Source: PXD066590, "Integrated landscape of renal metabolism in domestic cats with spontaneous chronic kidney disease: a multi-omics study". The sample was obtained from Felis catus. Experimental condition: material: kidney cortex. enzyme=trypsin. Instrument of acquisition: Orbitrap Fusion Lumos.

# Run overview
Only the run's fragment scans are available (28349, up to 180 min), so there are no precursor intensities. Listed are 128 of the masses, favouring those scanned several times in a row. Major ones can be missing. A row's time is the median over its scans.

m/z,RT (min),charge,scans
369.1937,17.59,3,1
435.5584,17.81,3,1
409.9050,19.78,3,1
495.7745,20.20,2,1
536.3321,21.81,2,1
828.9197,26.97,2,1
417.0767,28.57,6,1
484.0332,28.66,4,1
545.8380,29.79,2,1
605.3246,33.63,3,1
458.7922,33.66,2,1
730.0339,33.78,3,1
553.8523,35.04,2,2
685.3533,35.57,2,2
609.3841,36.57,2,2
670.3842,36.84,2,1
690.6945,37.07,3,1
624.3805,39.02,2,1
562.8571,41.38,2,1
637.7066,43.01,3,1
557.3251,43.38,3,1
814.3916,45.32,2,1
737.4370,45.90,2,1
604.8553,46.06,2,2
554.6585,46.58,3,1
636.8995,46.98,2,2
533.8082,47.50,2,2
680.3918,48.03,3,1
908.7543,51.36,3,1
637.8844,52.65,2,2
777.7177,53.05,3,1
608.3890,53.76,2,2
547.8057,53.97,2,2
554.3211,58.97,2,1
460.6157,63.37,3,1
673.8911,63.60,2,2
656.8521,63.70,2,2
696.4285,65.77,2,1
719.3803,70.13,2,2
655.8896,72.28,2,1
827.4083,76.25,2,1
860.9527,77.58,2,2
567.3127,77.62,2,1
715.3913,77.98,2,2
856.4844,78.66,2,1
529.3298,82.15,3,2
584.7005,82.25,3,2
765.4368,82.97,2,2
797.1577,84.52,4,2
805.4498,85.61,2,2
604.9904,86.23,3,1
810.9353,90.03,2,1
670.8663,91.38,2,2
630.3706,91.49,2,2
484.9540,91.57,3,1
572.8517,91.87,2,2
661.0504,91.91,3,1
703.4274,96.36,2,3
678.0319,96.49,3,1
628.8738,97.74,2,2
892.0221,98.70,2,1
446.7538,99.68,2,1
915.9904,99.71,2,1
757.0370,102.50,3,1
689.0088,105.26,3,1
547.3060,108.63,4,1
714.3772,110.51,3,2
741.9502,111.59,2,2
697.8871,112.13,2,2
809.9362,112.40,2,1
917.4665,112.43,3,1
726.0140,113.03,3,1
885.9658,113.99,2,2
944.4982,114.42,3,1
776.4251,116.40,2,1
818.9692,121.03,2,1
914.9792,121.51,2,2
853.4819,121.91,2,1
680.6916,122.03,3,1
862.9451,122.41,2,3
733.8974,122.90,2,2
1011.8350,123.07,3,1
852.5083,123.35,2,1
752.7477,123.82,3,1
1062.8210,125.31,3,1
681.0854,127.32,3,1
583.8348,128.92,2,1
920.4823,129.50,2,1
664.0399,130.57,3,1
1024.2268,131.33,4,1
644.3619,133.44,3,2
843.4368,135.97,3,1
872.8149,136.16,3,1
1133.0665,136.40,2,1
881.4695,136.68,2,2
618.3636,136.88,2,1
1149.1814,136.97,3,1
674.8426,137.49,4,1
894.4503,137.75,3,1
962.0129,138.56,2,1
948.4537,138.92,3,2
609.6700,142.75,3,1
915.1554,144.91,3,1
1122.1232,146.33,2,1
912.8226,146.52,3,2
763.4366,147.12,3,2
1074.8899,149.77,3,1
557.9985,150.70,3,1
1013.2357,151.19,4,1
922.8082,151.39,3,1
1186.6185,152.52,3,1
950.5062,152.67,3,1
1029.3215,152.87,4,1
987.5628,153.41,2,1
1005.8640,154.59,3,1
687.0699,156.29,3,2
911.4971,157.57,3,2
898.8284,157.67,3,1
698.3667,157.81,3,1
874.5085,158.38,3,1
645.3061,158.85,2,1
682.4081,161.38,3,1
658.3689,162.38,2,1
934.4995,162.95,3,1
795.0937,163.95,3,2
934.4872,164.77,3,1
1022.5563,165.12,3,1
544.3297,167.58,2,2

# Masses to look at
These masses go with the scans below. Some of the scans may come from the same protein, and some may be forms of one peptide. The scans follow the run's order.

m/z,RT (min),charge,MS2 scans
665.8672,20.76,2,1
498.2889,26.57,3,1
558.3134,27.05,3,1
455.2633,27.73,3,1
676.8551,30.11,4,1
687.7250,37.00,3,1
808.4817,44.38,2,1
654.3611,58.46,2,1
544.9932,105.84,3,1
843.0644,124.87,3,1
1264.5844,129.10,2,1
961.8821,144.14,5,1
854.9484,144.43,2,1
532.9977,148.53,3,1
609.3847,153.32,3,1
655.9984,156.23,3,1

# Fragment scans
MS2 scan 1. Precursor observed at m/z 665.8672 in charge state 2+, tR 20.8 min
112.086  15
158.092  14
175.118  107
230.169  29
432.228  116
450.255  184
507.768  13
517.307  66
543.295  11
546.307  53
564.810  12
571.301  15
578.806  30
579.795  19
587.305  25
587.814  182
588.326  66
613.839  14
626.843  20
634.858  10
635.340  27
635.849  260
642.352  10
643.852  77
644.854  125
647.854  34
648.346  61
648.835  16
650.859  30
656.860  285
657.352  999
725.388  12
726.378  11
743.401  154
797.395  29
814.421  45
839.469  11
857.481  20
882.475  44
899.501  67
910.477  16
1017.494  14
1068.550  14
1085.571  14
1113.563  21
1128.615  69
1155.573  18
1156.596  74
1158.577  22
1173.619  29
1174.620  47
Peaks accounted for: 175.118: y1; 517.307: y5; 743.401: y7; 899.501: y8; 450.255: y8++; 507.768: y9++; 432.228: b2; 588.326: b3; 814.421: b5; 1085.571: b8; 543.295: b8++; 578.806: b9++; 158.092: y1-NH3; 725.388: y7-H2O; 726.378: y7-NH3; 882.475: y8-NH3; 571.301: b3-NH3; 797.395: b5-NH3; 910.477: b6-NH3; 1068.550: b8-NH3; 656.860: prec-H2O++; 657.352: prec-NH3++; 112.086: imm. R-NH3; 230.169: whole tag
Matches: {"[+229.1629]-SDRPELTGAR": 0.99}

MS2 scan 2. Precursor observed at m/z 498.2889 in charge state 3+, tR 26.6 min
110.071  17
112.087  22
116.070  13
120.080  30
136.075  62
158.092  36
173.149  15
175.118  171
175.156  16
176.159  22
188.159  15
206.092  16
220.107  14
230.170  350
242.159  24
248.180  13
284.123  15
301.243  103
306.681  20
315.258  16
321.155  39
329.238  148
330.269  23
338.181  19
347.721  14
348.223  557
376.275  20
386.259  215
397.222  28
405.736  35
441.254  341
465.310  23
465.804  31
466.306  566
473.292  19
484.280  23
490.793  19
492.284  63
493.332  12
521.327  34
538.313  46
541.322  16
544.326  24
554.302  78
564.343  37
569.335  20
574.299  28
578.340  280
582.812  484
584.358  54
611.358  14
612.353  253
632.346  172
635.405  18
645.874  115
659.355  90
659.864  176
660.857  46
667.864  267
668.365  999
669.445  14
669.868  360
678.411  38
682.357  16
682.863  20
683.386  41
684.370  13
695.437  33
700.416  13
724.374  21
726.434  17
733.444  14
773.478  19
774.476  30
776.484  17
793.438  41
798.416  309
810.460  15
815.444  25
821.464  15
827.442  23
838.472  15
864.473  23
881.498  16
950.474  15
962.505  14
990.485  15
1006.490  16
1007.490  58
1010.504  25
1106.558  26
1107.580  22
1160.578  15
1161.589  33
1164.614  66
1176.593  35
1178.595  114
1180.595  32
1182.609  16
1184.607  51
Peaks accounted for: 175.118: y1; 338.181: y2; 695.437: y3; 348.223: y3++; 810.460: y4; 405.736: y4++; 881.498: y5; 441.254: y5++; 554.302: y7++; 1164.614: y8; 582.812: y8++; 329.238: b1; 386.259: b2; 612.353: b4; 683.386: b5; 798.416: b6; 578.340: b7++; 158.092: y1-NH3; 321.155: y2-NH3; 678.411: y3-NH3; 793.438: y4-NH3; 397.222: y4-NH3++; 864.473: y5-NH3; 574.299: y8-NH3++; 569.335: b7-H2O++; 301.243: a1; 584.358: a4; 492.284: prec-H2O+++; 284.123: GPE internal; 473.292: DK[+229.1629] internal; 493.332: K[+229.1629]Y-CO internal; 521.327: K[+229.1629]Y internal; 544.326: ADK[+229.1629] internal; 112.087: imm. R-NH3; 136.075: imm. Y; 230.170: whole tag
Matches: {"[+229.1629]-VGPEADK[+229.1629]YR": 0.99}

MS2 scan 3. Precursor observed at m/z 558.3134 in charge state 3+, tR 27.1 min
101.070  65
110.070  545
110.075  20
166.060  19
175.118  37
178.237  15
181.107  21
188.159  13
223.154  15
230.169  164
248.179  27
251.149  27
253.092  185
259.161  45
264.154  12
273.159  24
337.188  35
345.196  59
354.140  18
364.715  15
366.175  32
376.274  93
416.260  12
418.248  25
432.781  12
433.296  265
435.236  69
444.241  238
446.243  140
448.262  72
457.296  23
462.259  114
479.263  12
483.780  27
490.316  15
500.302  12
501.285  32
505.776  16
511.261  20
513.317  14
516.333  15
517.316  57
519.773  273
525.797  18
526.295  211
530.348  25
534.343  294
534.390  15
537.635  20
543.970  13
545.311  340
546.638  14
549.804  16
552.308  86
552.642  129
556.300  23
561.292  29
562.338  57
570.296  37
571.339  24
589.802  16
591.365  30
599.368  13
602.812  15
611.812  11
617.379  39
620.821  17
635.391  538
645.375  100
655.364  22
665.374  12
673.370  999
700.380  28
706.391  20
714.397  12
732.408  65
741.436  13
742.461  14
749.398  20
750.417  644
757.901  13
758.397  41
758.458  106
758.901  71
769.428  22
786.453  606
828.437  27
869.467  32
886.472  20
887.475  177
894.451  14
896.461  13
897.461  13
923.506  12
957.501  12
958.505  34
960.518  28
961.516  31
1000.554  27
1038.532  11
Peaks accounted for: 376.274: y1; 433.296: y2; 534.343: y3; 635.391: y4; 750.417: y5; 887.475: y6; 444.241: y6++; 1000.554: y7; 345.196: b1; 446.243: b2; 545.311: b3; 673.370: b4; 786.453: b5; 923.506: b6; 462.259: b6++; 1038.532: b7; 519.773: b7++; 570.296: b8++; 620.821: b9++; 516.333: y3-H2O; 259.161: y3-NH3++; 617.379: y4-H2O; 732.408: y5-H2O; 869.467: y6-H2O; 435.236: y6-H2O++; 556.300: y8-NH3++; 655.364: b4-H2O; 769.428: b5-NH3; 511.261: b7-NH3++; 561.292: b8-H2O++; 611.812: b9-H2O++; 418.248: a2; 517.316: a3; 645.375: a4; 758.458: a5; 552.308: prec-H2O+++; 223.154: IH-CO internal; 251.149: IH internal; 253.092: HD internal; 354.140: HDT internal; 366.175: IHD internal; 101.070: imm. Q; 110.070: imm. H; 230.169: whole tag; 552.642: prec-H2O+++ isotope
Matches: {"[+229.1629]-DTVQIHDTTGK[+229.1629]": 0.99}

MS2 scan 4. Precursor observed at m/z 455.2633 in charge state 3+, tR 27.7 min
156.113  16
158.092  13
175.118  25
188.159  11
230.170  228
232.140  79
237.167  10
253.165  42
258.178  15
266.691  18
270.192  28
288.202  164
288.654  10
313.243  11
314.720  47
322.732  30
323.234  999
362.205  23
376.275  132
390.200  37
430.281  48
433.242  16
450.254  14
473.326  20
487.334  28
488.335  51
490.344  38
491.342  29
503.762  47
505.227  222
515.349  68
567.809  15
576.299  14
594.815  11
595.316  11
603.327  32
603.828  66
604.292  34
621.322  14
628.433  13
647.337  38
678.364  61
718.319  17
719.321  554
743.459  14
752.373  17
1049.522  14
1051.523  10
Peaks accounted for: 376.275: y1; 266.691: y2++; 323.234: y3++; 430.281: y5++; 390.200: b1; 505.227: b2; 604.292: b3; 719.321: b4; 515.349: y2-NH3; 258.178: y2-NH3++; 628.433: y3-NH3; 314.720: y3-NH3++; 743.459: y4-NH3; 362.205: a1; 576.299: a3; 270.192: IR internal; 230.170: whole tag
Matches: {"[+229.1629]-C[+57.0215]DVDIRK[+229.1629]": 0.99}

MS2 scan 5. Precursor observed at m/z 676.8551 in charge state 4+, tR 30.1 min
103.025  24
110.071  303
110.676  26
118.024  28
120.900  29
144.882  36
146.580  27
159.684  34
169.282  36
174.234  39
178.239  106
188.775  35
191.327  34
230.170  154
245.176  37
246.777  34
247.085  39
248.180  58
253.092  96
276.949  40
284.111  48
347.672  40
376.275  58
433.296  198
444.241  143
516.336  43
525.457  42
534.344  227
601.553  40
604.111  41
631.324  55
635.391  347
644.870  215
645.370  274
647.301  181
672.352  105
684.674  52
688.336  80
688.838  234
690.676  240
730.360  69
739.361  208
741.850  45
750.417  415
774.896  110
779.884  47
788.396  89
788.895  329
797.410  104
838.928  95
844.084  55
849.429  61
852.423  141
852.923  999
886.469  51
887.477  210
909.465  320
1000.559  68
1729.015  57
Relative to scan 3, this peptide measures about 1031.47 Da heavier. Shared peaks include that scan's y1, y2, y3, y4, y5, y6, y6++ and y7.
Peaks accounted for: 376.275: y1; 433.296: y2; 534.344: y3; 635.391: y4; 750.417: y5; 887.477: y6; 444.241: y6++; 1000.559: y7; 647.301: b3; 631.324: b6++; 688.838: b7++; 739.361: b8++; 788.895: b9++; 852.923: b10++; 909.465: b11++; 690.676: b13+++; 516.336: y3-H2O; 730.360: b8-H2O++; 779.884: b9-H2O++; 672.352: prec-H2O++++; 253.092: HD internal; 110.071: imm. H; 230.170: whole tag
Matches: {"[+229.1629]-C[+57.0215]QEPC[+57.0215]K[+229.1629]DTVQIHDTTGK[+229.1629]": 0.99}

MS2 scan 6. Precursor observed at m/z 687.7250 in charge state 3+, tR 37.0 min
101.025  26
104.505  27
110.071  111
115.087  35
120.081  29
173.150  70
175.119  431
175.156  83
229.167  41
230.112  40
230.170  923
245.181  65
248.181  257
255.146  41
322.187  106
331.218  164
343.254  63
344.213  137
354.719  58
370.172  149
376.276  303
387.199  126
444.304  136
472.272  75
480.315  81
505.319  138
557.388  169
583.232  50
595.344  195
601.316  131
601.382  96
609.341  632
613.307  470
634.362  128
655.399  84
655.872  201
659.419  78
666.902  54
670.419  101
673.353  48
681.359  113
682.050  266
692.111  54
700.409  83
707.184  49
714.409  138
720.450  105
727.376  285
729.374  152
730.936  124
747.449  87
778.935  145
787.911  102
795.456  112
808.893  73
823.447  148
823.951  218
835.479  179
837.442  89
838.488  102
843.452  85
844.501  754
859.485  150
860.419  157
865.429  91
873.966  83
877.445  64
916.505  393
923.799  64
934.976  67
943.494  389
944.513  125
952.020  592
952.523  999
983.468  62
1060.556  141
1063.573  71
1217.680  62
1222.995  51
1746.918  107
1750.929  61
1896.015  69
Peaks accounted for: 376.276: y1; 505.319: y2; 634.362: y3; 747.449: y4; 844.501: y5; 601.382: y6++; 666.902: y7++; 730.936: y8++; 795.456: y9++; 859.485: y10++; 344.213: b1; 472.272: b2; 601.316: b3; 729.374: b4; 860.419: b5; 1217.680: b6; 609.341: b6++; 714.409: b8++; 778.935: b9++; 843.452: b10++; 682.050: prec-NH3+++; 230.170: whole tag
Matches: {"[+229.1629]-NQEQMK[+229.1629]PLEEK[+229.1629]": 0.99}

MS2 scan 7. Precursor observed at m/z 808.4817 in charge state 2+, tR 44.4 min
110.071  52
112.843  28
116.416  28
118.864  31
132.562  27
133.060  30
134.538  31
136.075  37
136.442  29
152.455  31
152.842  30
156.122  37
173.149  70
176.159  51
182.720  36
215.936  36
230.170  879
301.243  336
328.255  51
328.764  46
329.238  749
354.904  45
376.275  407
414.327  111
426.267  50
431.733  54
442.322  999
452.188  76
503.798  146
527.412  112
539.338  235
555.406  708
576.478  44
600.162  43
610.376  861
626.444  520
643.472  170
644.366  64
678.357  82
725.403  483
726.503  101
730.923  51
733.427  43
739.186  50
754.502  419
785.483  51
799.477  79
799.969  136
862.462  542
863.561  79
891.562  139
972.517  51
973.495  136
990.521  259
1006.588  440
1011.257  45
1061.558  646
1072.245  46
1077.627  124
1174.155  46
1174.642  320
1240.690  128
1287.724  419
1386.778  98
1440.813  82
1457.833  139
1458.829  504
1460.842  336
Peaks accounted for: 376.275: y1; 539.338: y2; 610.376: y3; 725.403: y4; 862.462: y5; 431.733: y5++; 990.521: y6; 1061.558: y7; 1174.642: y8; 1287.724: y9; 644.366: y9++; 329.238: b1; 442.322: b2; 555.406: b3; 626.444: b4; 754.502: b5; 891.562: b6; 1006.588: b7; 503.798: b7++; 1077.627: b8; 1240.690: b9; 972.517: y6-H2O; 973.495: y6-NH3; 301.243: a1; 414.327: a2; 527.412: a3; 726.503: a5; 863.561: a6; 799.477: prec-H2O++; 799.969: prec-NH3++; 426.267: LIAQ internal; 452.188: AQHD internal; 110.071: imm. H; 136.075: imm. Y; 230.170: whole tag
Matches: {"[+229.1629]-VLIAQHDAYK[+229.1629]": 0.99}

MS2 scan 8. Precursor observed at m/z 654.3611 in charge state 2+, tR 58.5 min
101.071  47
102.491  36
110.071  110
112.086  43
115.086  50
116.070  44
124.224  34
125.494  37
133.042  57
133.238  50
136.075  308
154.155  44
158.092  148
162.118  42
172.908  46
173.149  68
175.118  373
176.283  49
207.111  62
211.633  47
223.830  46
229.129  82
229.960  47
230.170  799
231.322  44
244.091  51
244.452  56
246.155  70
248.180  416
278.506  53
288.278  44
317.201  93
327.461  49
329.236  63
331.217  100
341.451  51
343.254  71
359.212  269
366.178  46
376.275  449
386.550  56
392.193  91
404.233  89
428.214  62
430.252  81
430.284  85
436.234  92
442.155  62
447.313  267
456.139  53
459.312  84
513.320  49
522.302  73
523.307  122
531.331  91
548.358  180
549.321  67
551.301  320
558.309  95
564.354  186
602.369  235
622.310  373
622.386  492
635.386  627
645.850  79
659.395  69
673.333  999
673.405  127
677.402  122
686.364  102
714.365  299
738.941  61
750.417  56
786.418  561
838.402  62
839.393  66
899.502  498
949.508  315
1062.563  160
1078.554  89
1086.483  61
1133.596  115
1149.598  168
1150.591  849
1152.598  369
Peaks accounted for: 175.118: y1; 246.155: y2; 522.302: y4; 635.386: y5; 750.417: y6; 949.508: y8; 359.212: b1; 430.252: b2; 558.309: b3; 673.333: b4; 786.418: b5; 899.502: b6; 1062.563: b7; 1133.596: b8; 158.092: y1-NH3; 229.129: y2-NH3; 392.193: y3-NH3; 331.217: a1; 645.850: prec-NH3++; 428.214: AQDI internal; 101.071: imm. Q; 112.086: imm. R-NH3; 136.075: imm. Y; 230.170: whole tag
Matches: {"[+229.1629]-EAQDILYAR": 0.99}

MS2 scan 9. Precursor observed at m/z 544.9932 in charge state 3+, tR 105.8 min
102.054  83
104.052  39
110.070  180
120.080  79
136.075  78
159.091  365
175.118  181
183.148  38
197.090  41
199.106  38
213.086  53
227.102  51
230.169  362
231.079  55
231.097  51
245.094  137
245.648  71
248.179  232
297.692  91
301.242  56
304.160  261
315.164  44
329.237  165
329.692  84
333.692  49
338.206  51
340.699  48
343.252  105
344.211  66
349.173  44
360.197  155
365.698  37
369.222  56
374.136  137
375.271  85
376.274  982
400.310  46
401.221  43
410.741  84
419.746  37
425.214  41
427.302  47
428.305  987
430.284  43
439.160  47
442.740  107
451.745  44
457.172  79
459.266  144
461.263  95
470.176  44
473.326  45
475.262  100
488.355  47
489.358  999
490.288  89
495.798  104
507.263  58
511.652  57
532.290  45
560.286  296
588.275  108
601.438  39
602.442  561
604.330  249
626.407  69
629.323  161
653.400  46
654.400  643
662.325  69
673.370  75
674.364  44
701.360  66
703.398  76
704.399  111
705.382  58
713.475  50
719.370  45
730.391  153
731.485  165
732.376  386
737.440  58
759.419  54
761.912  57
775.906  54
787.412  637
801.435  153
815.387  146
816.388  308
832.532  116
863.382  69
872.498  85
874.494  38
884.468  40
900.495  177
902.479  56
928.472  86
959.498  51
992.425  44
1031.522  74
Peaks accounted for: 376.274: y1; 489.358: y2; 602.442: y3; 731.485: y4; 832.532: y5; 490.288: y6++; 329.237: b1; 428.305: b2; 654.400: b4; 801.435: b5; 902.479: b6; 1031.522: b7; 713.475: y4-H2O; 737.440: b5-CH4SO; 884.468: b6-H2O; 301.242: a1; 400.310: a2; 626.407: a4; 374.136: PEM[+15.9949] internal; 102.054: imm. E; 104.052: imm. M; 230.169: whole tag
Matches: {"[+229.1629]-VVPEM[+15.9949]TELLK[+229.1629]": 0.99}

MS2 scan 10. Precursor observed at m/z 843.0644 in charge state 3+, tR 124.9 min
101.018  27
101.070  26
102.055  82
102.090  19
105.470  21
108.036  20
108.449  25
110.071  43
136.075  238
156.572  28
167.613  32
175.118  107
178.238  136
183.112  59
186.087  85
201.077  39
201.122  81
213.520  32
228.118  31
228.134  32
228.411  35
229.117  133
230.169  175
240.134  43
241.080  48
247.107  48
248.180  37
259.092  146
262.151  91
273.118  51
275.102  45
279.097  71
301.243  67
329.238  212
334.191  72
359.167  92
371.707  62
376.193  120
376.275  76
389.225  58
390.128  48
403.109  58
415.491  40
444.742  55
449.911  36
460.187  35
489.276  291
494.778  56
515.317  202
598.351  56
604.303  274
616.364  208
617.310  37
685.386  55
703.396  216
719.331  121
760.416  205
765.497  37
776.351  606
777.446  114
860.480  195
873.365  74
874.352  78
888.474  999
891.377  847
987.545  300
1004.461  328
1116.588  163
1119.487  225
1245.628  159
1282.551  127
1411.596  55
Peaks accounted for: 175.118: y1; 262.151: y2; 376.193: y3; 489.276: y4; 604.303: y5; 719.331: y6; 776.351: y7; 891.377: y8; 1004.461: y9; 1119.487: y10; 1282.551: y11; 1411.596: y12; 329.238: b1; 515.317: b2; 616.364: b3; 703.396: b4; 760.416: b5; 888.474: b6; 987.545: b7; 1116.588: b8; 1245.628: b9; 359.167: y3-NH3; 873.365: y8-H2O; 874.352: y8-NH3; 598.351: b3-H2O; 685.386: b4-H2O; 301.243: a1; 860.480: a6; 186.087: GQ internal; 201.122: VE-CO internal; 228.134: QV internal; 229.117: VE internal; 241.080: EE-H2O internal; 259.092: EE internal; 273.118: SGQ internal; 279.097: YD internal; 403.109: DGDD internal; 101.070: imm. Q; 102.055: imm. E; 136.075: imm. Y; 230.169: whole tag
Matches: {"[+229.1629]-VWTSGQVEEYDLDGDDINSR": 0.99}

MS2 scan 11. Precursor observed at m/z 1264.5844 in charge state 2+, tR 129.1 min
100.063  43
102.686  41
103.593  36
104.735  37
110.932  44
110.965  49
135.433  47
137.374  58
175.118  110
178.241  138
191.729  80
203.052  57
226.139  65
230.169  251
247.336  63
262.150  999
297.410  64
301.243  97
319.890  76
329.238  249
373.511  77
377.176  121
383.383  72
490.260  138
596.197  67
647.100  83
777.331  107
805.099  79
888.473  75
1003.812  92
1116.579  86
Relative to scan 10, this peptide measures about 0.98 Da heavier. The peaks in common include scan 10's b1, b6, b8, y1 and y2. Shifted by that mass: that scan's y3 to 377.176, y4 to 490.260, y7 to 777.331.
Peaks accounted for: 175.118: y1; 262.150: y2; 377.176: y3; 490.260: y4; 777.331: y7; 329.238: b1; 888.473: b6; 1116.579: b8; 301.243: a1; 230.169: whole tag
Matches: {"[+229.1629]-VWTSGQVEEYDLDGDDIN[+0.9840]SR": 0.90}

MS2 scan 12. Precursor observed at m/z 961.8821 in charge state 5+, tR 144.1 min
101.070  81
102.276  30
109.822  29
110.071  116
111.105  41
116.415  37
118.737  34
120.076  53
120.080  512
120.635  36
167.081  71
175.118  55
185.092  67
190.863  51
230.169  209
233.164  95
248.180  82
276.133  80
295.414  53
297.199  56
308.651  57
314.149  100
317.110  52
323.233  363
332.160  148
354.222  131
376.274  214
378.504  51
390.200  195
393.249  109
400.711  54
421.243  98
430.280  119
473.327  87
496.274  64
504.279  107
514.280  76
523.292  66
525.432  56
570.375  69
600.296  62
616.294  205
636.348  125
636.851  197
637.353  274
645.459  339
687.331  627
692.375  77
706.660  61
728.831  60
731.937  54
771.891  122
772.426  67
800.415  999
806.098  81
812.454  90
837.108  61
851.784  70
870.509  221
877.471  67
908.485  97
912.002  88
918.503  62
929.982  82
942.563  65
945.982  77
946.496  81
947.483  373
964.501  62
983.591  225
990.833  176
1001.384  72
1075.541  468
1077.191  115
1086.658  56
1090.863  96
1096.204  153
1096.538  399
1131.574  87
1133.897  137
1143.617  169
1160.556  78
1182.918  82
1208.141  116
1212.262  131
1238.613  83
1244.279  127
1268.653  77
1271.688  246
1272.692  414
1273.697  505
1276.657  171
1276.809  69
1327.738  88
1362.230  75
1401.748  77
Against scan 4, this peptide measures about 3441.61 Da heavier. The peaks in common include scan 4's b1, y1, y3++ and y5++.
Peaks accounted for: 376.274: y1; 645.459: y3; 323.233: y3++; 430.280: y5++; 1143.617: y15++; 1208.141: y16++; 1276.657: y17++; 1077.191: y23+++; 1096.204: y24+++; 1133.897: y25+++; 1182.918: y26+++; 1244.279: y28+++; 390.200: b1; 616.294: b3; 687.331: b4; 800.415: b5; 947.483: b6; 1075.541: b7; 167.081: PS-H2O internal; 185.092: PS internal; 276.133: FQ internal; 314.149: PSF-H2O internal; 332.160: PSF internal; 101.070: imm. Q; 110.071: imm. H; 120.080: imm. F; 230.169: whole tag; 1096.538: y24+++ isotope
Matches: {"[+229.1629]-C[+57.0215]PEALFQPSFLGMESC[+57.0215]GIHETTFNSIMK[+229.1629]C[+57.0215]DVDIRK[+229.1629]": 0.99}

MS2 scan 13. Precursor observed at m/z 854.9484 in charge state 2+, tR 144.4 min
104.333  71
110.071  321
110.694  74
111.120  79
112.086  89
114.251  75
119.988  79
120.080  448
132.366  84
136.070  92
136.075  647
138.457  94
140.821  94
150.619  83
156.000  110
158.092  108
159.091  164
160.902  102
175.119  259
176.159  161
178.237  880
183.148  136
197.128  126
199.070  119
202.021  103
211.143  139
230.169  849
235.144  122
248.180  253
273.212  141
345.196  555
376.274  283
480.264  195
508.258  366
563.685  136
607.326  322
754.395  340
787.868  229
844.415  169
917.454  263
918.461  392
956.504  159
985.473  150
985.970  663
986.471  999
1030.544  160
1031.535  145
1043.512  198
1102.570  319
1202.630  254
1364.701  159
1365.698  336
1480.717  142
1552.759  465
Peaks accounted for: 175.119: y1; 1102.570: y9; 1364.701: y11; 345.196: b1; 508.258: b2; 607.326: b3; 754.395: b4; 917.454: b5; 1030.544: b6; 158.092: y1-NH3; 480.264: a2; 112.086: imm. R-NH3; 120.080: imm. F; 136.075: imm. Y; 230.169: whole tag
Matches: {"[+229.1629]-DYVFYLAVGNYR": 0.99}

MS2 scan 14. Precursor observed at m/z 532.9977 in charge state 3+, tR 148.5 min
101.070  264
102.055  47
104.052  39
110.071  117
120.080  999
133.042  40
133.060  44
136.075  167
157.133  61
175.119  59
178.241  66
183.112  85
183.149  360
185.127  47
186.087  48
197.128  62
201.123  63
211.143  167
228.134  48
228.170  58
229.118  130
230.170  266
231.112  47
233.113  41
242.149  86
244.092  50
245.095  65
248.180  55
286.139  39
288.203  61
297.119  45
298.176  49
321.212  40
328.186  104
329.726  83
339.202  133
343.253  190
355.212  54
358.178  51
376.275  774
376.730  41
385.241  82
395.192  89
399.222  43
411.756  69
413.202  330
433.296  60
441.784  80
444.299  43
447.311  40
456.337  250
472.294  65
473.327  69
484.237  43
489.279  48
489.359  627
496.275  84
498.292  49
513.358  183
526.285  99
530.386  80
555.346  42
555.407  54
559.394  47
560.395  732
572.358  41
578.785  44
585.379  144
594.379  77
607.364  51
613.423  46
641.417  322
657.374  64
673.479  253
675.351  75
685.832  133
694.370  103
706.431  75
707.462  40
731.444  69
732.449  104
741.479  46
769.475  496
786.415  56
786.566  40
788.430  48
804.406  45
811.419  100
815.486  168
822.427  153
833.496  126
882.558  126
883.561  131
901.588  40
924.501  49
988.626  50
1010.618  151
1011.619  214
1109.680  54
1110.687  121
Peaks accounted for: 376.275: y1; 489.359: y2; 560.395: y3; 673.479: y4; 786.566: y5; 901.588: y6; 988.626: y7; 229.118: b2; 328.186: b3; 399.222: b4; 496.275: b5; 811.419: b8; 924.501: b9; 201.123: a2; 286.139: DVA internal; 298.176: PIS internal; 413.202: PISD internal; 526.285: PISDI internal; 230.170: whole tag
Matches: {"LDVAPISDIIAIK[+229.1629]": 0.99}

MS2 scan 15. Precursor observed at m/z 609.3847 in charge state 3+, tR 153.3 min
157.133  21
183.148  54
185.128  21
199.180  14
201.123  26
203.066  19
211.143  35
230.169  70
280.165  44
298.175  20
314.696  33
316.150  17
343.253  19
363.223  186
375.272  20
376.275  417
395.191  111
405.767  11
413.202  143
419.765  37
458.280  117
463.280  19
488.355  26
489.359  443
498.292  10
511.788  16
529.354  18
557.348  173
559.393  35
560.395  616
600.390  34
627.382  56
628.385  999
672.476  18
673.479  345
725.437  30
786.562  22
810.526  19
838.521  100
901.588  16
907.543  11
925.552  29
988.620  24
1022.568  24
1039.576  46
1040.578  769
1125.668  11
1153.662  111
Against scan 14, this peptide measures about 229.16 Da heavier. The peaks in common include scan 14's y1, y2, y3, y4, y5, y6 and y7. Moved by the same mass: that scan's b2 to 458.280, b3 to 557.348, b4 to 628.385, b5 to 725.437, b8 to 1040.578.
Peaks accounted for: 376.275: y1; 489.359: y2; 560.395: y3; 673.479: y4; 786.562: y5; 901.588: y6; 988.620: y7; 343.253: b1; 458.280: b2; 557.348: b3; 628.385: b4; 725.437: b5; 838.521: b6; 925.552: b7; 1040.578: b8; 1153.662: b9; 907.543: b7-H2O; 1022.568: b8-H2O; 529.354: a3; 600.390: a4; 810.526: a6; 1125.668: a9; 157.133: IA-CO internal; 183.148: PI-CO internal; 185.128: IA internal; 201.123: IS internal; 203.066: SD internal; 211.143: PI internal; 280.165: PIS-H2O internal; 298.175: PIS internal; 316.150: ISD internal; 413.202: PISD internal; 230.169: whole tag
Matches: {"[+229.1629]-LDVAPISDIIAIK[+229.1629]": 0.99}

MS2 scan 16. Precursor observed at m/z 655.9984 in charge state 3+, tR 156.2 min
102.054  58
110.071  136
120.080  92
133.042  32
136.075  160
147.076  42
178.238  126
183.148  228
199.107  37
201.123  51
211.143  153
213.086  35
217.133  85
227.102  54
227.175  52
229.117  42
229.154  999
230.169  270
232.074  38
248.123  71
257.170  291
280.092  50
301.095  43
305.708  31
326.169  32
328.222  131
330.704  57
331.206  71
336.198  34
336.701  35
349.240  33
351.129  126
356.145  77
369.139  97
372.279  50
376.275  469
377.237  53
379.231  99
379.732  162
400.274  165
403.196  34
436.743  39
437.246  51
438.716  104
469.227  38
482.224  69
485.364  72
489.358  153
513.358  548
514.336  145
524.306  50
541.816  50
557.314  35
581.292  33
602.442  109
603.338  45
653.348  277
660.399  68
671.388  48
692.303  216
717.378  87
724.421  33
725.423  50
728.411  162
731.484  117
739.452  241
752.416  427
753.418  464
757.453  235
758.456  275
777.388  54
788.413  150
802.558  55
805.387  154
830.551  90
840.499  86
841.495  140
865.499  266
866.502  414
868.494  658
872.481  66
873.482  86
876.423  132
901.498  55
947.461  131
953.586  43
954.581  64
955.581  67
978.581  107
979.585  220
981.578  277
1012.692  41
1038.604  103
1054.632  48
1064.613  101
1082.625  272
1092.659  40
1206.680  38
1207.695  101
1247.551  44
Peaks accounted for: 328.222: y3; 692.303: b4; 805.387: b5; 876.423: b6; 947.461: b7; 1247.551: b10-H2O; 777.388: a5; 133.042: imm. C(cam); 136.075: imm. Y; 230.169: whole tag
Matches: {"[+229.1629]-NMC[+57.0215]GLAAC[+57.0215]ASYPIPLV": 0.90}
Probably co-isolated: [+229.1629]-FFEVILIDPFHK[+229.1629]/3 at m/z 655.05, with 376.275: y1; 524.306: b2; 653.348: b3; 660.399: y3; 752.416: b4; 757.453: y4; 865.499: b5; 872.481: y5; 978.581: b6

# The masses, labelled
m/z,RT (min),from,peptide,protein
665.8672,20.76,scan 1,[+229.1629]-SDRPELTGAR,ETFA
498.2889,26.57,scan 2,[+229.1629]-VGPEADK[+229.1629]YR,FGG
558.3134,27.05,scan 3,[+229.1629]-DTVQIHDTTGK[+229.1629],FGG
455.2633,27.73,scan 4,[+229.1629]-C[+57.0215]DVDIRK[+229.1629],ACTB
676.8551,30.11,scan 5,[+229.1629]-C[+57.0215]QEPC[+57.0215]K[+229.1629]DTVQIHDTTGK[+229.1629],FGG
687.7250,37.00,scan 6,[+229.1629]-NQEQMK[+229.1629]PLEEK[+229.1629],PSMC1
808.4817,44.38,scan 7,[+229.1629]-VLIAQHDAYK[+229.1629],ETFA
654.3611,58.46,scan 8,[+229.1629]-EAQDILYAR,CLYBL
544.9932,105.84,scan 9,[+229.1629]-VVPEM[+15.9949]TELLK[+229.1629],ETFA
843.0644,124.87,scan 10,[+229.1629]-VWTSGQVEEYDLDGDDINSR,AQP1
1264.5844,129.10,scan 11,[+229.1629]-VWTSGQVEEYDLDGDDIN[+0.9840]SR,AQP1
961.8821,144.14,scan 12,[+229.1629]-C[+57.0215]PEALFQPSFLGMESC[+57.0215]GIHETTFNSIMK[+229.1629]C[+57.0215]DVDIRK[+229.1629],ACTB
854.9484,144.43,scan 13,[+229.1629]-DYVFYLAVGNYR,FIS1
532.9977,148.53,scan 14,LDVAPISDIIAIK[+229.1629],ETFA
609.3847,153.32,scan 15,[+229.1629]-LDVAPISDIIAIK[+229.1629],ETFA
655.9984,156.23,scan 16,[+229.1629]-NMC[+57.0215]GLAAC[+57.0215]ASYPIPLV,Cathepsin H (A0ABI7ZE74)

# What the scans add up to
- Scans 1, 7, 9, 14 and 15: 4 peptides of Electron transfer flavoprotein subunit alpha, mitochondrial (ETFA, A0ABI7Y222). These scans cover residues 161-170, 212-224, 292-301 and 407-416 of its 418 residues.
- Scans 2, 3 and 5: 3 peptides of Fibrinogen C-terminal domain-containing protein (FGG, A0ABI7YZQ5). These scans cover residues 161-177 and 304-312 of its 448 residues.
- Scans 4 and 12: 2 peptides of Actin, cytoplasmic 1 (ACTB, A0ABI7WIJ4). These scans cover residues 257-291 of its 375 residues.